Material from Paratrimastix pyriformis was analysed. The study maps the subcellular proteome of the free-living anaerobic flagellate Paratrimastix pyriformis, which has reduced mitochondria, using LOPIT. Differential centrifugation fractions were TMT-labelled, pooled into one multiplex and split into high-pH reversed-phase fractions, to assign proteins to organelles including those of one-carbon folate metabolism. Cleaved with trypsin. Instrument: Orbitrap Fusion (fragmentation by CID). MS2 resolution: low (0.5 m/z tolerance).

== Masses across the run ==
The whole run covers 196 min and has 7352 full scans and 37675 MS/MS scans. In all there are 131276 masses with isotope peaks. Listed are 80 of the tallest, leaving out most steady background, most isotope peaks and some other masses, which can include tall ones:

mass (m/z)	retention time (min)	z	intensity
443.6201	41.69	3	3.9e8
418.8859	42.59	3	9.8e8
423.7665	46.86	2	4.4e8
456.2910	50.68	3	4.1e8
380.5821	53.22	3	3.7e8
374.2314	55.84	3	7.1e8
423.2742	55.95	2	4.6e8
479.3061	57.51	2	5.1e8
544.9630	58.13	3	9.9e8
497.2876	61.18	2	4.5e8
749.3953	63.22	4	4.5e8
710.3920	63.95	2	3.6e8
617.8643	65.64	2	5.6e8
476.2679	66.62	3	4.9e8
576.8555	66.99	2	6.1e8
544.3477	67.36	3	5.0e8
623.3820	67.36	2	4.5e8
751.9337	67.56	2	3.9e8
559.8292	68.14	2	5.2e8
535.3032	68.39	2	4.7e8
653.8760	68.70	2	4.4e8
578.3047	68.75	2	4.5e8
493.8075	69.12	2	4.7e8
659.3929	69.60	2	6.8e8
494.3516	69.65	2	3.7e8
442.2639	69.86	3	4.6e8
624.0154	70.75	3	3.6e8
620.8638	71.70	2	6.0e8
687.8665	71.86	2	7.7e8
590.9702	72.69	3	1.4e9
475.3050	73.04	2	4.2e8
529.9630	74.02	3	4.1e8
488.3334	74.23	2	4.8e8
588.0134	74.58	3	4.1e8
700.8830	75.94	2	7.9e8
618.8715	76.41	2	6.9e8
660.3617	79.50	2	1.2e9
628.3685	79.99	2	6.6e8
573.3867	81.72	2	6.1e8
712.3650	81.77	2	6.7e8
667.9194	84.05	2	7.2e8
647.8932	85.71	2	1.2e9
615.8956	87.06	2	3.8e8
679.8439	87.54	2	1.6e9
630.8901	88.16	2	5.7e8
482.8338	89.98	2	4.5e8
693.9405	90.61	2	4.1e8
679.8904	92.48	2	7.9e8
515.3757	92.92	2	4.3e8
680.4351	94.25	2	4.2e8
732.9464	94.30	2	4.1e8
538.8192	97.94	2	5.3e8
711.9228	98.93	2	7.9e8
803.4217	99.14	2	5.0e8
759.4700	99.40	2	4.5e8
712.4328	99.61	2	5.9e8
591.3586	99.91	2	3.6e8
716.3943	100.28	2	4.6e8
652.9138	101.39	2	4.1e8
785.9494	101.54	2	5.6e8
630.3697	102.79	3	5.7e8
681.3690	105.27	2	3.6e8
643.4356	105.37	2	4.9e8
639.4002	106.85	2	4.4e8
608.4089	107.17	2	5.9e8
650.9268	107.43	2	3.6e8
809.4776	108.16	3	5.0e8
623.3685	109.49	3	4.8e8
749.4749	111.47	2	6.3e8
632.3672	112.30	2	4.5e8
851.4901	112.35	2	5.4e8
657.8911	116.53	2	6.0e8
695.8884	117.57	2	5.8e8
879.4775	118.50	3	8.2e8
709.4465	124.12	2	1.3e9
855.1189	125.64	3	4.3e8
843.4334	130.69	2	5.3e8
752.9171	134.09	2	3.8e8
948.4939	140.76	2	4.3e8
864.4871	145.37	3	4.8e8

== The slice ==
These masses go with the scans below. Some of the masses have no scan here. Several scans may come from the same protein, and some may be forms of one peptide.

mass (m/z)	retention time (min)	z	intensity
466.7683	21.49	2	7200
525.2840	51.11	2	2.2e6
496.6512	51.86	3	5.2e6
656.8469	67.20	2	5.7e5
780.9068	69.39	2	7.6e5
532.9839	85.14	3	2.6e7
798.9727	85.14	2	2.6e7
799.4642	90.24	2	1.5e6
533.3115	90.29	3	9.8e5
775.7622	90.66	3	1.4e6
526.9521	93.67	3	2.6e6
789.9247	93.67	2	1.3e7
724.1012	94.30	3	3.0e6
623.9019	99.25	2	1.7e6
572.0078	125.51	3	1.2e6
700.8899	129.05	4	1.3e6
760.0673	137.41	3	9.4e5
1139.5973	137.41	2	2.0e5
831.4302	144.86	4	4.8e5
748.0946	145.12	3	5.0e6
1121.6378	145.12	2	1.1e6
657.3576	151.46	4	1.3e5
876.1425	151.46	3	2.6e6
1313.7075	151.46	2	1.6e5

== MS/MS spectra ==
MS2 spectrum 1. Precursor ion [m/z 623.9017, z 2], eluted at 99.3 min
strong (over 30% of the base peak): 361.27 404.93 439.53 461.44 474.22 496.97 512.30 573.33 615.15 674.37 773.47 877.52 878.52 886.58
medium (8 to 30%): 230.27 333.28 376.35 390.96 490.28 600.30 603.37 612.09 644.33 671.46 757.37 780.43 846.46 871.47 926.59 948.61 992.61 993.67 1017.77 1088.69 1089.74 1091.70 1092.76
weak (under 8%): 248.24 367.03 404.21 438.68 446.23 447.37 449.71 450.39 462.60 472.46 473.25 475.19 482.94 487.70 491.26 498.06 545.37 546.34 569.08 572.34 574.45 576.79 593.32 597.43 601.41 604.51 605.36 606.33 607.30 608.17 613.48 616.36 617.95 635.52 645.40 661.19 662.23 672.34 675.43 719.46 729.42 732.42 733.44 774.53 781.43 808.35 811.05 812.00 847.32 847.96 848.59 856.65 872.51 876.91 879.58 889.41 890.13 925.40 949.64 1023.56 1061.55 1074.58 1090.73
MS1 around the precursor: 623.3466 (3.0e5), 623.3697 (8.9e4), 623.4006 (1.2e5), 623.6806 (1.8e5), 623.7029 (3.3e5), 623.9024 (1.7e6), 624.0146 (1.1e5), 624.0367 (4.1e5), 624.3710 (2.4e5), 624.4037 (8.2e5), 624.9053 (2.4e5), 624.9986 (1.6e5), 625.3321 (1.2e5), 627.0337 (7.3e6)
Ranking: {"(+229.16)-MIVALNK(+229.16)": "confident, 99%"}
From: TKL protein kinase (PAPYR_2362, A0ABQ8USJ7)
Assignments: 333.28 [a1] | 361.27 [b1] | 376.35 [y1] | 446.23 [a2] | 473.25 [y2-NH3] | 474.22 [b2] | 475.19 [b2 isotope] | 490.28 [y2] | 491.26 [y2 isotope] | 545.37 [a3] | 573.33 [b3] | 574.45 [b3 isotope] | 603.37 [y3] | 604.51 [y3 isotope] | 615.15 [precursor-H2O++] | 644.33 [b4] | 645.40 [b4 isotope] | 674.37 [y4] | 675.43 [y4 isotope] | 729.42 [a5] | 757.37 [b5] | 773.47 [y5] | 774.53 [y5 isotope] | 871.47 [b6] | 872.51 [b6 isotope] | 886.58 [y6]

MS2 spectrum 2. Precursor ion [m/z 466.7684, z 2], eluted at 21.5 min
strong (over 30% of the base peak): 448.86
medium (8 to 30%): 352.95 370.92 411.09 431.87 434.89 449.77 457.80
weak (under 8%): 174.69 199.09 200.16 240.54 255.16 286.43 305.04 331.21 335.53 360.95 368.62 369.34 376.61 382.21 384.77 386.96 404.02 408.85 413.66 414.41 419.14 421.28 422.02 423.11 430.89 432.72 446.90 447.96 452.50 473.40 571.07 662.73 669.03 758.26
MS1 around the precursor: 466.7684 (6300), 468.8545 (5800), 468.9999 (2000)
Ranking: unknown

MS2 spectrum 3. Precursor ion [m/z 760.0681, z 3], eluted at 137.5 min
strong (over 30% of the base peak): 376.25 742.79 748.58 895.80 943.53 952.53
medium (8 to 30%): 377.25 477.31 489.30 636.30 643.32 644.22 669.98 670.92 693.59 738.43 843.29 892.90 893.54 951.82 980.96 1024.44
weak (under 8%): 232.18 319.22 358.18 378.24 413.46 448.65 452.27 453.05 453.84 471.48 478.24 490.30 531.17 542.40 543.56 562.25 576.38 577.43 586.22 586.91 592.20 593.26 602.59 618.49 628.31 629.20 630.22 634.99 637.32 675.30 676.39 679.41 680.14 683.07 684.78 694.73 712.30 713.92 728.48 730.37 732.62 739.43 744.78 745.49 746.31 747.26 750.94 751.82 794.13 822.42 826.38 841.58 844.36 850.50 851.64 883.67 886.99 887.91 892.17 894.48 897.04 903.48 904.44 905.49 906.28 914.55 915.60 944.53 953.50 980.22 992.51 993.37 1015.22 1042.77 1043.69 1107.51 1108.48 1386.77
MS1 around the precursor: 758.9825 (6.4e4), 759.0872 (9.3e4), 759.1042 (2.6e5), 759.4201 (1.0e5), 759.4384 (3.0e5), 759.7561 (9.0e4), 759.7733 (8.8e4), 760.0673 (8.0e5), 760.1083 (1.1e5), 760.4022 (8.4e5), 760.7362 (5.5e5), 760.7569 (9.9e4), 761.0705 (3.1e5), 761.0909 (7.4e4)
Ranking: {"(+229.16)-LQATISAQEDVEQFLGSGR": "confident, 99%"}
From: TKL protein kinase (PAPYR_2362, A0ABQ8USJ7)
Assignments: 232.18 [y2] | 319.22 [y3] | 358.18 [y4-H2O] | 376.25 [y4] | 377.25 [y4 isotope] | 489.30 [y5] | 490.30 [y5 isotope] | 542.40 [b3] | 636.30 [y6] | 637.32 [y6 isotope] | 643.32 [b4] | 693.59 [b11++] | 738.43 [b5-H2O] | 843.29 [b6] | 844.36 [b6 isotope] | 893.54 [y8] | 894.48 [y8 isotope] | 895.80 [b14++] | 904.44 [y17++] | 914.55 [b7] | 915.60 [b7 isotope] | 951.82 [b15++] | 980.96 [b16++] | 992.51 [y9] | 1024.44 [b17++ or b8-H2O] | 1042.77 [b8] | 1107.51 [y10] | 1108.48 [y10 isotope]

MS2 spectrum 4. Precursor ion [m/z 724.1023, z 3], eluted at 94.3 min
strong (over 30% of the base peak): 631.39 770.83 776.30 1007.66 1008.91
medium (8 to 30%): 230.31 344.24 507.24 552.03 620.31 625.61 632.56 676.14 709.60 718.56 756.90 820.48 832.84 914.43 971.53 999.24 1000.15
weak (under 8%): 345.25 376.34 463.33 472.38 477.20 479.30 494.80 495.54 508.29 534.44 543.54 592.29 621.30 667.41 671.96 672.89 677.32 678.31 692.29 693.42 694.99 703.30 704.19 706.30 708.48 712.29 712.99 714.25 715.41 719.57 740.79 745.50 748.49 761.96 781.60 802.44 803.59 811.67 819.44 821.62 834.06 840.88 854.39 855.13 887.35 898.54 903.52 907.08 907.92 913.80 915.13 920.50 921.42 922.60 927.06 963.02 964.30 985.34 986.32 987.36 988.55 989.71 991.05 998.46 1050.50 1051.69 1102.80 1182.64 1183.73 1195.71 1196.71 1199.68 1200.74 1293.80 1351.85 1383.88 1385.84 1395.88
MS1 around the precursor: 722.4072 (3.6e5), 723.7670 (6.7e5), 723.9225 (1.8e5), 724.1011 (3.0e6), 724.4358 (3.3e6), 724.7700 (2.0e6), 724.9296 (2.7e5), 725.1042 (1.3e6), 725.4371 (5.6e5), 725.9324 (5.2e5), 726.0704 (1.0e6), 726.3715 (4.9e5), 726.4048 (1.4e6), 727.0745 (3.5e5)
Ranking: {"(+229.16)-NYITVTFNK(+229.16)PASK(+229.16)": "confident, 99%"}
From: Ubiquitin carboxyl-terminal hydrolase 47 C-terminal domain-containing protein (PAPYR_2407, A0ABQ8UQB4)
Assignments: 344.24 [b1] | 376.34 [y1] | 463.33 [y2] | 479.30 [a2] | 507.24 [b2] | 508.29 [b2 isotope] | 534.44 [y3] | 552.03 [y6++] | 620.31 [b3] | 621.30 [b3 isotope] | 625.61 [y7++] | 631.39 [y4] | 632.56 [y4 isotope] | 676.14 [y8++] | 770.83 [b9++] | 776.30 [y10++] | 802.44 [b5-H2O] | 820.48 [b5] | 821.62 [b5 isotope] | 832.84 [y11++] | 903.52 [b6-H2O] | 914.43 [y12++] | 971.53 [y5-NH3] | 1102.80 [y6] | 1182.64 [b8] | 1183.73 [b8 isotope]

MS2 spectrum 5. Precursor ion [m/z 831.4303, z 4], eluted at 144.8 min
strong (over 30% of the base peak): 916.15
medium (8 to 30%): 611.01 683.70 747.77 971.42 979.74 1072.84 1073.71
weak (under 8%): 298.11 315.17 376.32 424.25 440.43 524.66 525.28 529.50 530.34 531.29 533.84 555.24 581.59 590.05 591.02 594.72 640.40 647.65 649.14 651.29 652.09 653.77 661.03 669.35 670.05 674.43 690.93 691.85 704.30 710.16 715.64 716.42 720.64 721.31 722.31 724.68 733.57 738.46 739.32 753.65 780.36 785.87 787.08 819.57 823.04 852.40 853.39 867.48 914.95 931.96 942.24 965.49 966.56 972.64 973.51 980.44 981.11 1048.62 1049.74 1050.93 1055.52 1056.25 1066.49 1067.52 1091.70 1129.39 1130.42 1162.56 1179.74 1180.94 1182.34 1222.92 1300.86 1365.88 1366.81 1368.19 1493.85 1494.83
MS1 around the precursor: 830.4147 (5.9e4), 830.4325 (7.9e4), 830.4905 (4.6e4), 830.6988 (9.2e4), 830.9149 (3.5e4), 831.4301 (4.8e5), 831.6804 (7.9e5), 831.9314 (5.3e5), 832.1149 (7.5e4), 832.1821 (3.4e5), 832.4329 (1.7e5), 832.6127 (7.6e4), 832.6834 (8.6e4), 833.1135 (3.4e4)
Ranking: {"THGIEADQITLWQPYEFDLADVHLPGK(+229.16)": "confident, 99%"}
From: Ubiquitin carboxyl-terminal hydrolase 47 C-terminal domain-containing protein (PAPYR_2407, A0ABQ8UQB4)
Assignments: 530.34 [y3] | 531.29 [y3 isotope] | 611.01 [y14+++] | 683.70 [b12++] | 715.64 [y16+++] | 738.46 [b13-H2O++] | 747.77 [b13++] | 965.49 [b9] | 971.42 [y15-NH3++] | 979.74 [y15++] | 1072.84 [y16++ or b18++]

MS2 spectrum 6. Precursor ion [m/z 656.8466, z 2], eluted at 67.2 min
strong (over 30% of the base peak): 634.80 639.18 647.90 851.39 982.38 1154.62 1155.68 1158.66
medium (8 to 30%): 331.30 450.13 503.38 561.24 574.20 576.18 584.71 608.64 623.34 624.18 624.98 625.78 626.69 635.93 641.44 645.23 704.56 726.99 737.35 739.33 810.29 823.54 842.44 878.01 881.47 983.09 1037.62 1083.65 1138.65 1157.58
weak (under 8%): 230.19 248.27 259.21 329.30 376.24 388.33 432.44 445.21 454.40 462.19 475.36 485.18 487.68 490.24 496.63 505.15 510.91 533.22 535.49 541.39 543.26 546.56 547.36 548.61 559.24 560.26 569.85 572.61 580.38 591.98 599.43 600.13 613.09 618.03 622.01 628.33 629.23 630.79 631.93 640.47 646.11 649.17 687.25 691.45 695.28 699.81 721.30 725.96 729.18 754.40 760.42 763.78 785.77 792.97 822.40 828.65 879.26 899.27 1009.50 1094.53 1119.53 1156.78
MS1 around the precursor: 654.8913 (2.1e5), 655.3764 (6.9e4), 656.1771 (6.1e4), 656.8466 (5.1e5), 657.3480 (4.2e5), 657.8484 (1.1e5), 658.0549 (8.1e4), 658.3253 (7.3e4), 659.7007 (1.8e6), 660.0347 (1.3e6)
Ranking: {"(+229.16)-TTAAYNWTR": "confident, 99%"}
From: MIP plasma membrane transporter (PAPYR_2035, A0ABQ8UVS4)
Assignments: 259.21 [y2-NH3] | 331.30 [b1] | 445.21 [y3-NH3] | 462.19 [y3] | 475.36 [a3] | 485.18 [b3-H2O] | 503.38 [b3] | 559.24 [y4-NH3] | 574.20 [b4] | 576.18 [y4] | 647.90 [precursor-H2O++] | 721.30 [y5-H2O] | 737.35 [b5] | 739.33 [y5] | 810.29 [y6] | 851.39 [b6] | 881.47 [y7] | 982.38 [y8] | 1037.62 [b7] | 1138.65 [b8]

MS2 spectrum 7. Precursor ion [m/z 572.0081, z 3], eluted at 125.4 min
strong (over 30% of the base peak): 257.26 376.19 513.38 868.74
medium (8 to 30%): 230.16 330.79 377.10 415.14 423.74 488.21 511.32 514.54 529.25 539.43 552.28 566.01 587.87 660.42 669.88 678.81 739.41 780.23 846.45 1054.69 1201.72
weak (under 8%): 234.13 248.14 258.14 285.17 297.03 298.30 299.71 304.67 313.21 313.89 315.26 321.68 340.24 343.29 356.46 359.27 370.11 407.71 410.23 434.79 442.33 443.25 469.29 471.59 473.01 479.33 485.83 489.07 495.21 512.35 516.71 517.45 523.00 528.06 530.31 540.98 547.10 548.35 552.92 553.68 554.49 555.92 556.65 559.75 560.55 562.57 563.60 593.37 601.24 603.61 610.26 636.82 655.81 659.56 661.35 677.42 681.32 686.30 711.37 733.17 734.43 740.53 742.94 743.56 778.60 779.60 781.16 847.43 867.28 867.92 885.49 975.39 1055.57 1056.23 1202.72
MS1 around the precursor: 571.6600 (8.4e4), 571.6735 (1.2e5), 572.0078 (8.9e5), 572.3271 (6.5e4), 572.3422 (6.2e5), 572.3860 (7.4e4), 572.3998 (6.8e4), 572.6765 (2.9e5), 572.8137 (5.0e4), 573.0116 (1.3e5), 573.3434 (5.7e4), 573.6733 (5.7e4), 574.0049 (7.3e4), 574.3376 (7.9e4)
Ranking: {"(+229.16)-LVSPIEWFHK(+229.16)": "confident, 99%"}
From: TKL protein kinase (PAPYR_2362, A0ABQ8USJ7)
Assignments: 257.26 [y2++] | 315.26 [a1] | 330.79 [y3++] | 343.29 [b1] | 376.19 [y1] | 377.10 [y1 isotope] | 423.74 [y4++] | 442.33 [b2] | 488.21 [y5++] | 511.32 [b3-H2O] | 513.38 [y2] | 514.54 [y2 isotope] | 529.25 [b3] | 530.31 [b3 isotope] | 566.01 [precursor-H2O+++] | 660.42 [y3] | 661.35 [y3 isotope] | 669.88 [b9++] | 739.41 [b5] | 740.53 [b5 isotope] | 846.45 [y4] | 847.43 [y4 isotope] | 868.74 [b6] | 1054.69 [b7] | 1055.57 [b7 isotope] | 1201.72 [b8] | 1202.72 [b8 isotope]

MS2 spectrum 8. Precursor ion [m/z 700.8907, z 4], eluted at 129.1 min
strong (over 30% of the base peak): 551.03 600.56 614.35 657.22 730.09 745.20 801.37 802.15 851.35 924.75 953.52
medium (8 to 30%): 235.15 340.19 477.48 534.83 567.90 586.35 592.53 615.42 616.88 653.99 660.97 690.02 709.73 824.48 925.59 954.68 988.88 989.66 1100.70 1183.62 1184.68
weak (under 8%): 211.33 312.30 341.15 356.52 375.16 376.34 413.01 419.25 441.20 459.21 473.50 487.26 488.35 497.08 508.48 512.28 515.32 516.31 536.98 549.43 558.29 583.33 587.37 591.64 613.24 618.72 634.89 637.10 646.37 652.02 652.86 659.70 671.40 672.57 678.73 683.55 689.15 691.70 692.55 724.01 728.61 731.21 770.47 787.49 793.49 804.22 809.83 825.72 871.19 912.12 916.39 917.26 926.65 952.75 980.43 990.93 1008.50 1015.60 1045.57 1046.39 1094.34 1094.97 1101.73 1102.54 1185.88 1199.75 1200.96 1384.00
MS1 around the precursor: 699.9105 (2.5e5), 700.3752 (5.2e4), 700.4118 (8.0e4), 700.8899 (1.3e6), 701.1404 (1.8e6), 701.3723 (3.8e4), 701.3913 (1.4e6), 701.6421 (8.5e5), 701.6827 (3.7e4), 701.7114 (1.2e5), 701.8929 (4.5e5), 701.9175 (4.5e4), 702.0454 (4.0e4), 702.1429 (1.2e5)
Ranking: {"(+229.16)-DLGVPLEFVIAPHPAVEQFHTVR": "confident, 99%"}
From: TKL protein kinase (PAPYR_2362, A0ABQ8USJ7)
Assignments: 375.16 [y3] | 477.48 [b7++] | 487.26 [a3] | 512.28 [y4] | 515.32 [b3] | 516.31 [b3 isotope] | 534.83 [y14+++] | 551.03 [b8++] | 567.90 [y15+++] | 586.35 [a4] | 592.53 [y10++] | 600.56 [b9++] | 614.35 [b4] | 615.42 [b4 isotope] | 616.88 [y16+++] | 660.97 [y11++] | 692.55 [b11++] | 709.73 [y12++] | 730.09 [y19+++] | 745.20 [y13++] | 787.49 [y6] | 801.37 [y14++] | 824.48 [b6] | 851.35 [y15++] | 916.39 [y7] | 917.26 [y7 isotope] | 924.75 [y16++] | 953.52 [b7] | 954.68 [b7 isotope] | 988.88 [y17++] | 1045.57 [y18++] | 1094.34 [y19++] | 1100.70 [b8] | 1101.73 [b8 isotope] | 1183.62 [y10] | 1184.68 [y10 isotope] | 1199.75 [b9]

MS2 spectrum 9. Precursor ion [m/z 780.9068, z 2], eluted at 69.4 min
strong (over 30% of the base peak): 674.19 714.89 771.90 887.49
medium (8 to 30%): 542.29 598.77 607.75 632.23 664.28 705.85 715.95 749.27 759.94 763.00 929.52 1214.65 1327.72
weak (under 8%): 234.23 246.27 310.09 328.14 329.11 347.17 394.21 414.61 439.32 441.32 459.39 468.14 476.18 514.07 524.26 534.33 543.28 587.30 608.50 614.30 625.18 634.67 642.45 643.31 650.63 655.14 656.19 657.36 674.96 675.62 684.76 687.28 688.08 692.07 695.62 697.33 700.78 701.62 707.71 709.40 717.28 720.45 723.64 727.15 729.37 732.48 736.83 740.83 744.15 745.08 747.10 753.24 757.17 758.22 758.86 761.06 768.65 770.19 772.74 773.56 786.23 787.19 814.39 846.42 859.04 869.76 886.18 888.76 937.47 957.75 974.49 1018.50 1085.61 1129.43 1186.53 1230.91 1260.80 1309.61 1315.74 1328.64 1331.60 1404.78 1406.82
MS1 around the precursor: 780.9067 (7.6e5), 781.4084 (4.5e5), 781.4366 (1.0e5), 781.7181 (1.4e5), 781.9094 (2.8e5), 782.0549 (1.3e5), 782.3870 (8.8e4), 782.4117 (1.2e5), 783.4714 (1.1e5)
Ranking: {"(+229.16)-TQQQATPTELTN": "confident, 99%"}
From: MIP plasma membrane transporter (PAPYR_2035, A0ABQ8UVS4)
Assignments: 234.23 [y2] | 329.11 [y3-H2O] | 347.17 [y3] | 441.32 [b2-H2O] | 459.39 [b2] | 587.30 [b3] | 674.19 [y6] | 697.33 [b4-H2O] | 771.90 [precursor-H2O++] | 846.42 [y8] | 887.49 [b6] | 1085.61 [b8] | 1214.65 [b9] | 1327.72 [b10] | 1328.64 [b10 isotope]

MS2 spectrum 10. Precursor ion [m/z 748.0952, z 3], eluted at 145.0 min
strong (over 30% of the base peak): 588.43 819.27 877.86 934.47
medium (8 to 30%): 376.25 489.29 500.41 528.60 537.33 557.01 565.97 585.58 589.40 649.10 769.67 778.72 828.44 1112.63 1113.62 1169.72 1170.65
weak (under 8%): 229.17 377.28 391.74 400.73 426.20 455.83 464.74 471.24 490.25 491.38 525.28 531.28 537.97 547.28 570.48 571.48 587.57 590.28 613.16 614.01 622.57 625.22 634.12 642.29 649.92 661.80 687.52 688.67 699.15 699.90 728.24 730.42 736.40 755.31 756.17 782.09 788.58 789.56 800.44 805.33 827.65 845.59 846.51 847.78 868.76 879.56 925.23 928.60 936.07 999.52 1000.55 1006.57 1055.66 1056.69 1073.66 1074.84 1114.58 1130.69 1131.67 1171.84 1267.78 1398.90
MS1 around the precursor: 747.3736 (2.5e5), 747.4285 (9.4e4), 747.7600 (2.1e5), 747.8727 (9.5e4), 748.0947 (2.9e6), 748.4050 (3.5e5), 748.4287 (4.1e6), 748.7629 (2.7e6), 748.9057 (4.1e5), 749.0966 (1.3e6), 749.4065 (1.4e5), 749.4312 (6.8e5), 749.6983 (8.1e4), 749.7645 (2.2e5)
Ranking: {"(+229.16)-WDPATQALGPMGTVVLK(+229.16)": "confident, 99%"}
From: Ubiquitin carboxyl-terminal hydrolase 47 C-terminal domain-containing protein (PAPYR_2407, A0ABQ8UQB4)
Assignments: 376.25 [y1] | 377.28 [y1 isotope] | 489.29 [y2] | 490.25 [y2 isotope] | 500.41 [b7++] | 528.60 [y8-H2O++] | 531.28 [b2] | 537.33 [y8++] | 557.01 [b8++ or y9-H2O++] | 565.97 [y9++] | 570.48 [y3-H2O] | 585.58 [b9++] | 588.43 [y3] | 589.40 [y3 isotope] | 622.57 [y10++] | 649.10 [y11-H2O++] | 687.52 [y4] | 688.67 [y4 isotope] | 769.67 [b13-H2O++] | 778.72 [b13++] | 788.58 [y5] | 789.56 [y5 isotope] | 800.44 [b5] | 819.27 [b14-H2O++] | 827.65 [y6-H2O] | 845.59 [y6] | 846.51 [y6 isotope] | 877.86 [b15++] | 928.60 [b6] | 934.47 [b16++] | 999.52 [b7] | 1000.55 [b7 isotope] | 1055.66 [y8-H2O] | 1073.66 [y8] | 1112.63 [b8] | 1113.62 [b8 isotope] | 1130.69 [y9] | 1131.67 [y9 isotope] | 1169.72 [b9] | 1170.65 [b9 isotope]

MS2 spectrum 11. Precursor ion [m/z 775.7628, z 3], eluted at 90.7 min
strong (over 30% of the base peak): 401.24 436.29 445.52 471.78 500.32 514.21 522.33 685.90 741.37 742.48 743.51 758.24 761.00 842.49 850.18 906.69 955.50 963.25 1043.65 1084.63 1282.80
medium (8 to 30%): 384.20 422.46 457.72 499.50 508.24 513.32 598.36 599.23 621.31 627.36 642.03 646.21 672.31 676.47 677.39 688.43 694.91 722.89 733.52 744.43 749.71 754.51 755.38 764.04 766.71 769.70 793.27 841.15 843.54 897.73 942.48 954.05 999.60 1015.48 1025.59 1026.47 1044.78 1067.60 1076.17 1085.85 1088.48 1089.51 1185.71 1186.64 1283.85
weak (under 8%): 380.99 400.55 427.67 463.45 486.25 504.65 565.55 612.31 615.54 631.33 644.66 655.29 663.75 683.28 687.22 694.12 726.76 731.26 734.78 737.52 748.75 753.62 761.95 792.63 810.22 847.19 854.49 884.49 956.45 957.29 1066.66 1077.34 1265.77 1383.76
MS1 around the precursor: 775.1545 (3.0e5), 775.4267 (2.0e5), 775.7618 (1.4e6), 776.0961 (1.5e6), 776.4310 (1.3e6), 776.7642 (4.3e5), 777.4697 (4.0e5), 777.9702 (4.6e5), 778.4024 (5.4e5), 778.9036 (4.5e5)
Ranking: {"(+229.16)-RTQQQATPTELTNLLPER": "confident, 99%"}
From: MIP plasma membrane transporter (PAPYR_2035, A0ABQ8UVS4)
Assignments: 384.20 [y3-NH3] | 401.24 [y3] | 436.29 [b5++] | 471.78 [b6++] | 514.21 [y4] | 522.33 [b7++] | 598.36 [b3-NH3] | 615.54 [b3] | 621.31 [b9++] | 627.36 [y5] | 642.03 [y11++] | 685.90 [b10++] | 733.52 [b11-H2O++] | 741.37 [y6] | 742.48 [b11++] | 793.27 [b12++] | 841.15 [b13-H2O++] | 842.49 [y7] | 843.54 [y7 isotope] | 850.18 [b13++] | 854.49 [b5-NH3] | 897.73 [b14-H2O++] | 906.69 [b14++] | 942.48 [b6] | 954.05 [b15-H2O++] | 955.50 [y8] | 956.45 [y8 isotope] | 963.25 [b15++] | 1025.59 [b7-H2O] | 1043.65 [b7] | 1044.78 [b7 isotope] | 1066.66 [y9-H2O] | 1076.17 [b17++] | 1084.63 [y9] | 1185.71 [y10] | 1186.64 [y10 isotope] | 1282.80 [y11] | 1283.85 [y11 isotope] | 1383.76 [y12]

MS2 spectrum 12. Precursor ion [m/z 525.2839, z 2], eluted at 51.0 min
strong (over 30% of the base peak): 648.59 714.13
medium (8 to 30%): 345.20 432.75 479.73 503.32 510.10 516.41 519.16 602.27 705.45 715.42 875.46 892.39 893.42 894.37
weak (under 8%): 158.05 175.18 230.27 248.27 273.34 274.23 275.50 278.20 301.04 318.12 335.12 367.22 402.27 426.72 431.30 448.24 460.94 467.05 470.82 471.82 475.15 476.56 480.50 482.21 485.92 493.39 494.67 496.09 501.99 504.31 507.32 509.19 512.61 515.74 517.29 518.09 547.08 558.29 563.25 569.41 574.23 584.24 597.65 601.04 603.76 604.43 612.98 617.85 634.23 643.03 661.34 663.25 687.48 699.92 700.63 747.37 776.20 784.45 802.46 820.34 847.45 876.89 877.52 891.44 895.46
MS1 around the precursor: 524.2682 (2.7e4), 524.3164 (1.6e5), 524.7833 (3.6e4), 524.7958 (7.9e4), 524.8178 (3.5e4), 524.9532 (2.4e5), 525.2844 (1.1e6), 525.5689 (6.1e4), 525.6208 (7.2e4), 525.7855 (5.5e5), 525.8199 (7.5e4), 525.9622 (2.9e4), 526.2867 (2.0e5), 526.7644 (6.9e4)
Ranking: {"(+229.16)-DGTVLC(+57.02)R": "confident, 98%"}
From: Calponin-homology (CH) domain-containing protein (PAPYR_3767, A0ABQ8UPT1)
Assignments: 175.18 [y1] | 318.12 [y2-NH3] | 345.20 [b1] | 431.30 [y3-NH3] | 448.24 [y3] | 503.32 [b3] | 504.31 [b3 isotope] | 516.41 [precursor-H2O++] | 602.27 [b4] | 648.59 [y5] | 705.45 [y6] | 715.42 [b5] | 847.45 [a6] | 875.46 [b6]

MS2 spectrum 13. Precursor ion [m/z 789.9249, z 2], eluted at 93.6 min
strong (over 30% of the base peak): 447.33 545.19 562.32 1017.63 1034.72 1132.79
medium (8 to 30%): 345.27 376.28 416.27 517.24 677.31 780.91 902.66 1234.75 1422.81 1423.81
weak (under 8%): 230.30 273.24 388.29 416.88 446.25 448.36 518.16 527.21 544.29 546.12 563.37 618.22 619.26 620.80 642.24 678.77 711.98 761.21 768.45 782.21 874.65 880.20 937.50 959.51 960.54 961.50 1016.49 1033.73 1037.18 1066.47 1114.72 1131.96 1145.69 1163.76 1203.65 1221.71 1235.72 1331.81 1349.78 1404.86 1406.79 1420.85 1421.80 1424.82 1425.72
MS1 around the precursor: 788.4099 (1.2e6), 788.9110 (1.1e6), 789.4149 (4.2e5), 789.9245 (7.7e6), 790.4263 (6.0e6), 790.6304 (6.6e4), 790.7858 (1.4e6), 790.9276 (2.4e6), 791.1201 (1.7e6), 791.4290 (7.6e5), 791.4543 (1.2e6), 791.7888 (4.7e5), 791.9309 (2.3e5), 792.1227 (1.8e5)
Ranking: {"(+229.16)-DAEPFIDDAK(+229.16)": "confident, 99%"}
From: Ubiquitin carboxyl-terminal hydrolase 47 C-terminal domain-containing protein (PAPYR_2407, A0ABQ8UQB4)
Assignments: 345.27 [b1] | 376.28 [y1] | 388.29 [a2] | 416.27 [b2] | 447.33 [y2] | 448.36 [y2 isotope] | 517.24 [a3] | 544.29 [y3-H2O] | 545.19 [b3] | 546.12 [b3 isotope] | 562.32 [y3] | 563.37 [y3 isotope] | 642.24 [b4] | 677.31 [y4] | 780.91 [precursor-H2O++] | 874.65 [a6] | 902.66 [b6] | 937.50 [y6] | 1016.49 [y7-H2O] | 1017.63 [b7] | 1034.72 [y7] | 1114.72 [b8-H2O] | 1132.79 [b8] | 1145.69 [y8-H2O] | 1163.76 [y8] | 1203.65 [b9] | 1234.75 [y9] | 1235.72 [y9 isotope]

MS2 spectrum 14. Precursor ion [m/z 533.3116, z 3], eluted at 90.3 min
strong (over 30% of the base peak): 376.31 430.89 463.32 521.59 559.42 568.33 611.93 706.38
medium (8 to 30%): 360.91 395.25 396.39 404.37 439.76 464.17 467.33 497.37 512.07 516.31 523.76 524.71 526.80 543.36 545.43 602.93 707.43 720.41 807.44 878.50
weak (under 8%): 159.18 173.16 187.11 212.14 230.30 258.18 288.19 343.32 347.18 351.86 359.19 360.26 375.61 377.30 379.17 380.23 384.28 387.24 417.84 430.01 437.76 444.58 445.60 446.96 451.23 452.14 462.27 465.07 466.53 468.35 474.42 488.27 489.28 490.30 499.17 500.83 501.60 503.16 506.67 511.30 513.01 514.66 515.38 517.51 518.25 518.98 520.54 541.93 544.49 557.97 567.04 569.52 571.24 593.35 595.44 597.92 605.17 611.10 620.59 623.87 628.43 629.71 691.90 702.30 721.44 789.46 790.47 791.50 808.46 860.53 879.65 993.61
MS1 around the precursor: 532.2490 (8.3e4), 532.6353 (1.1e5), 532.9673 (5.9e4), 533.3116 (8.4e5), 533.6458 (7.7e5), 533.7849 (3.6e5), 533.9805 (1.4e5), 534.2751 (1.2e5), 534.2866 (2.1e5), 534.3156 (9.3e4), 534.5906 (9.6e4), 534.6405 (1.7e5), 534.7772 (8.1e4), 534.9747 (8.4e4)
Ranking: {"(+229.16)-LTVYTAN(+0.98)AASK(+229.16)": "confident, 99%"}
From: MIP plasma membrane transporter (PAPYR_2035, A0ABQ8UVS4)
Assignments: 343.32 [b1] | 359.19 [y1-NH3] | 360.26 [y1-NH3 isotope] | 360.91 [y5++] | 376.31 [y1] | 377.30 [y1 isotope] | 395.25 [b5-H2O++] | 404.37 [b5++] | 430.89 [b6-H2O++] | 439.76 [b6++] | 463.32 [y2] | 464.17 [y2 isotope] | 497.37 [b7++] | 515.38 [a3] | 516.31 [y3-H2O] | 517.51 [y3-H2O isotope] | 523.76 [b8-H2O++] | 543.36 [b3] | 544.49 [b3 isotope] | 559.42 [b9-H2O++] | 568.33 [b9++] | 602.93 [b10-H2O++] | 611.93 [b10++] | 628.43 [y10++] | 706.38 [b4] | 707.43 [b4 isotope] | 720.41 [y5] | 721.44 [y5 isotope] | 807.44 [b5] | 808.46 [b5 isotope] | 860.53 [b6-H2O] | 878.50 [b6] | 879.65 [b6 isotope] | 993.61 [b7]

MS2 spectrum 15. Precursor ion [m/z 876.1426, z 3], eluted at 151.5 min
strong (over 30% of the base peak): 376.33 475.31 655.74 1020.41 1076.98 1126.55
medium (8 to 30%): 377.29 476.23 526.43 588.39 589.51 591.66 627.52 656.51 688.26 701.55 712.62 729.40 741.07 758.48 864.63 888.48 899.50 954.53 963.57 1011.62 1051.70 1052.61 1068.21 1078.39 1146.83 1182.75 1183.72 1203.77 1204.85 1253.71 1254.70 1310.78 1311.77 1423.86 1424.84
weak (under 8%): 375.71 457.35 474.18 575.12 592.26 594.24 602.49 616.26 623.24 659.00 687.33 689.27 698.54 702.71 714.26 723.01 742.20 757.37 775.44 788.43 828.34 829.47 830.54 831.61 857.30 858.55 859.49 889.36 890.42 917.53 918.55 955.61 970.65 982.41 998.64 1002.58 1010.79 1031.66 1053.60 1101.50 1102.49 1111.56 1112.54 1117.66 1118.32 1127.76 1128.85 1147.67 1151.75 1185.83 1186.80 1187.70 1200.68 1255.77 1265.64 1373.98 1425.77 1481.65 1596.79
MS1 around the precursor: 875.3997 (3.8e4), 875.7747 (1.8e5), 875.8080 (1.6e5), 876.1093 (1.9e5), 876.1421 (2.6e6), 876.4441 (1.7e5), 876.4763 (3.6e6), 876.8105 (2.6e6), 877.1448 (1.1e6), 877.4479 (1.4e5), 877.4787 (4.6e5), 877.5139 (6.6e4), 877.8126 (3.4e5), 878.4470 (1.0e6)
Ranking: {"(+229.16)-DETLSLYMAGIGDNSELIVK(+229.16)": "confident, 99%"}
From: Ubiquitin carboxyl-terminal hydrolase 47 C-terminal domain-containing protein (PAPYR_2407, A0ABQ8UQB4)
Assignments: 376.33 [y1] | 377.29 [y1 isotope] | 474.18 [b2] | 475.31 [y2] | 476.23 [y2 isotope] | 526.43 [b7++] | 588.39 [y3] | 627.52 [b9++] | 655.74 [b10++] | 659.00 [y10++] | 688.26 [b4] | 689.27 [b4 isotope] | 701.55 [y4] | 702.71 [y4 isotope] | 712.62 [b11++] | 723.01 [y12++] | 741.07 [b12++] | 775.44 [b5] | 788.43 [y13++] | 830.54 [y5] | 888.48 [b6] | 889.36 [b6 isotope] | 954.53 [b16-H2O++] | 963.57 [b16++] | 1020.41 [b17++] | 1031.66 [y7] | 1051.70 [b7] | 1052.61 [b7 isotope] | 1076.98 [b18++ or y18++] | 1126.55 [b19++] | 1146.83 [y8] | 1147.67 [y8 isotope] | 1182.75 [b8] | 1203.77 [y9] | 1204.85 [y9 isotope] | 1253.71 [b9] | 1254.70 [b9 isotope] | 1310.78 [b10] | 1311.77 [b10 isotope] | 1373.98 [y11] | 1423.86 [b11] | 1424.84 [b11 isotope]

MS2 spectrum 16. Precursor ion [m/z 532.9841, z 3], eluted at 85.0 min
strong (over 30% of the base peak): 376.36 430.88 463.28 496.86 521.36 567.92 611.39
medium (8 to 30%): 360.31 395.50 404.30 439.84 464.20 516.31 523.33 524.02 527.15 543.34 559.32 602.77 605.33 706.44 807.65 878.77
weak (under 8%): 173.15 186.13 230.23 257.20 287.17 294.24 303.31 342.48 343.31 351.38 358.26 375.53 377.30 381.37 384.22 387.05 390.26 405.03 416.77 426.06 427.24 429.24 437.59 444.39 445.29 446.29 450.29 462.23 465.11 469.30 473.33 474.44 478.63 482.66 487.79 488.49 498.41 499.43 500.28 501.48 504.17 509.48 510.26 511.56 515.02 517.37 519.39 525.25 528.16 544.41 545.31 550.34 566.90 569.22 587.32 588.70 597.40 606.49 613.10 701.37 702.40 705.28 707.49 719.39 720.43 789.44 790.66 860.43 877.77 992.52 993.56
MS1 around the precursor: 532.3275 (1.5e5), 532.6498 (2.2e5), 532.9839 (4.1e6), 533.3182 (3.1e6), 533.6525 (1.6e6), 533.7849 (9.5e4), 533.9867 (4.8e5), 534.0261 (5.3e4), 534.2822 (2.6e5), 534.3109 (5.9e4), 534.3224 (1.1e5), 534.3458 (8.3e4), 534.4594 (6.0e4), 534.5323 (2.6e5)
Against scan 14, the neutral mass is about 0.98 Da lighter. Recurring here: scan 14's b3, b4, b5, b5++, b6++, b9++, y1 and y2.
Ranking: {"(+229.16)-LTVYTANAASK(+229.16)": "confident, 99%"}
From: MIP plasma membrane transporter (PAPYR_2035, A0ABQ8UVS4)
Assignments: 358.26 [y1-H2O] | 360.31 [y5++] | 376.36 [y1] | 377.30 [y1 isotope] | 395.50 [b5-H2O++ or y6++] | 404.30 [b5++] | 430.88 [b6-H2O++] | 439.84 [b6++] | 444.39 [b2] | 463.28 [y2] | 464.20 [y2 isotope] | 487.79 [b7-H2O++] | 496.86 [b7++] | 516.31 [y3-H2O] | 517.37 [y3-H2O isotope] | 523.33 [b8-H2O++] | 527.15 [precursor-H2O+++] | 543.34 [b3] | 544.41 [b3 isotope] | 567.92 [b9++] | 587.32 [y4-H2O] | 605.33 [y4] | 606.49 [y4 isotope] | 611.39 [b10++] | 706.44 [b4] | 707.49 [b4 isotope] | 719.39 [y5] | 720.43 [y5 isotope] | 789.44 [b5-H2O] | 807.65 [b5] | 992.52 [b7] | 993.56 [b7 isotope]

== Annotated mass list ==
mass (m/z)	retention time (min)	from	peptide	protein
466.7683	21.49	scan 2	unassigned	-
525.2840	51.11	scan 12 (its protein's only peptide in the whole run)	(+229.16)-DGTVLC(+57.02)R	Calponin-homology (CH) domain-containing protein (A0ABQ8UPT1) (rests on one peptide)
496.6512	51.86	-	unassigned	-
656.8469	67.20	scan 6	(+229.16)-TTAAYNWTR	MIP plasma membrane transporter (A0ABQ8UVS4)
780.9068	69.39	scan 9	(+229.16)-TQQQATPTELTN	MIP plasma membrane transporter (A0ABQ8UVS4)
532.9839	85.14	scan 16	(+229.16)-LTVYTANAASK(+229.16)	MIP plasma membrane transporter (A0ABQ8UVS4)
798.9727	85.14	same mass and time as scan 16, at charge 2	(+229.16)-LTVYTANAASK(+229.16)	MIP plasma membrane transporter (A0ABQ8UVS4)
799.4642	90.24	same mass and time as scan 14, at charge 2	(+229.16)-LTVYTAN(+0.98)AASK(+229.16)	MIP plasma membrane transporter (A0ABQ8UVS4)
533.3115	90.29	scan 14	(+229.16)-LTVYTAN(+0.98)AASK(+229.16)	MIP plasma membrane transporter (A0ABQ8UVS4)
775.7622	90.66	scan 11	(+229.16)-RTQQQATPTELTNLLPER	MIP plasma membrane transporter (A0ABQ8UVS4)
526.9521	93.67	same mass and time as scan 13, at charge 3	(+229.16)-DAEPFIDDAK(+229.16)	Ubiquitin carboxyl-terminal hydrolase 47 C-terminal domain-containing protein (A0ABQ8UQB4)
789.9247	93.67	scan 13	(+229.16)-DAEPFIDDAK(+229.16)	Ubiquitin carboxyl-terminal hydrolase 47 C-terminal domain-containing protein (A0ABQ8UQB4)
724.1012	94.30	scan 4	(+229.16)-NYITVTFNK(+229.16)PASK(+229.16)	Ubiquitin carboxyl-terminal hydrolase 47 C-terminal domain-containing protein (A0ABQ8UQB4)
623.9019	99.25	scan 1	(+229.16)-MIVALNK(+229.16)	TKL protein kinase (A0ABQ8USJ7)
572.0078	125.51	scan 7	(+229.16)-LVSPIEWFHK(+229.16)	TKL protein kinase (A0ABQ8USJ7)
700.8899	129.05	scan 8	(+229.16)-DLGVPLEFVIAPHPAVEQFHTVR	TKL protein kinase (A0ABQ8USJ7)
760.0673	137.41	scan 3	(+229.16)-LQATISAQEDVEQFLGSGR	TKL protein kinase (A0ABQ8USJ7)
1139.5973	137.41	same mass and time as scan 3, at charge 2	(+229.16)-LQATISAQEDVEQFLGSGR	TKL protein kinase (A0ABQ8USJ7)
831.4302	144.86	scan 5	THGIEADQITLWQPYEFDLADVHLPGK(+229.16)	Ubiquitin carboxyl-terminal hydrolase 47 C-terminal domain-containing protein (A0ABQ8UQB4)
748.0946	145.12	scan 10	(+229.16)-WDPATQALGPMGTVVLK(+229.16)	Ubiquitin carboxyl-terminal hydrolase 47 C-terminal domain-containing protein (A0ABQ8UQB4)
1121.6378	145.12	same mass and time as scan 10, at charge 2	(+229.16)-WDPATQALGPMGTVVLK(+229.16)	Ubiquitin carboxyl-terminal hydrolase 47 C-terminal domain-containing protein (A0ABQ8UQB4)
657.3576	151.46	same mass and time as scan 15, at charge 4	(+229.16)-DETLSLYMAGIGDNSELIVK(+229.16)	Ubiquitin carboxyl-terminal hydrolase 47 C-terminal domain-containing protein (A0ABQ8UQB4)
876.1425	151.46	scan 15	(+229.16)-DETLSLYMAGIGDNSELIVK(+229.16)	Ubiquitin carboxyl-terminal hydrolase 47 C-terminal domain-containing protein (A0ABQ8UQB4)
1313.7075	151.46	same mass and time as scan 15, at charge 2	(+229.16)-DETLSLYMAGIGDNSELIVK(+229.16)	Ubiquitin carboxyl-terminal hydrolase 47 C-terminal domain-containing protein (A0ABQ8UQB4)

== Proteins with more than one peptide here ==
- Scans 1, 3, 7 and 8: 4 peptides of TKL protein kinase (PAPYR_2362, A0ABQ8USJ7). These scans cover residues 17-35, 126-135 and 204-233 of its 366 residues.
- Scans 4, 5, 10, 13 and 15: 5 peptides of Ubiquitin carboxyl-terminal hydrolase 47 C-terminal domain-containing protein (PAPYR_2407, A0ABQ8UQB4). These scans cover residues 46-55, 93-105, 153-172, 367-383 and 398-424 of its 529 residues.
- Scans 6, 9, 11, 14 and 16: 4 peptides of MIP plasma membrane transporter (PAPYR_2035, A0ABQ8UVS4). These scans cover residues 20-28, 222-232 and 302-319 of its 320 residues.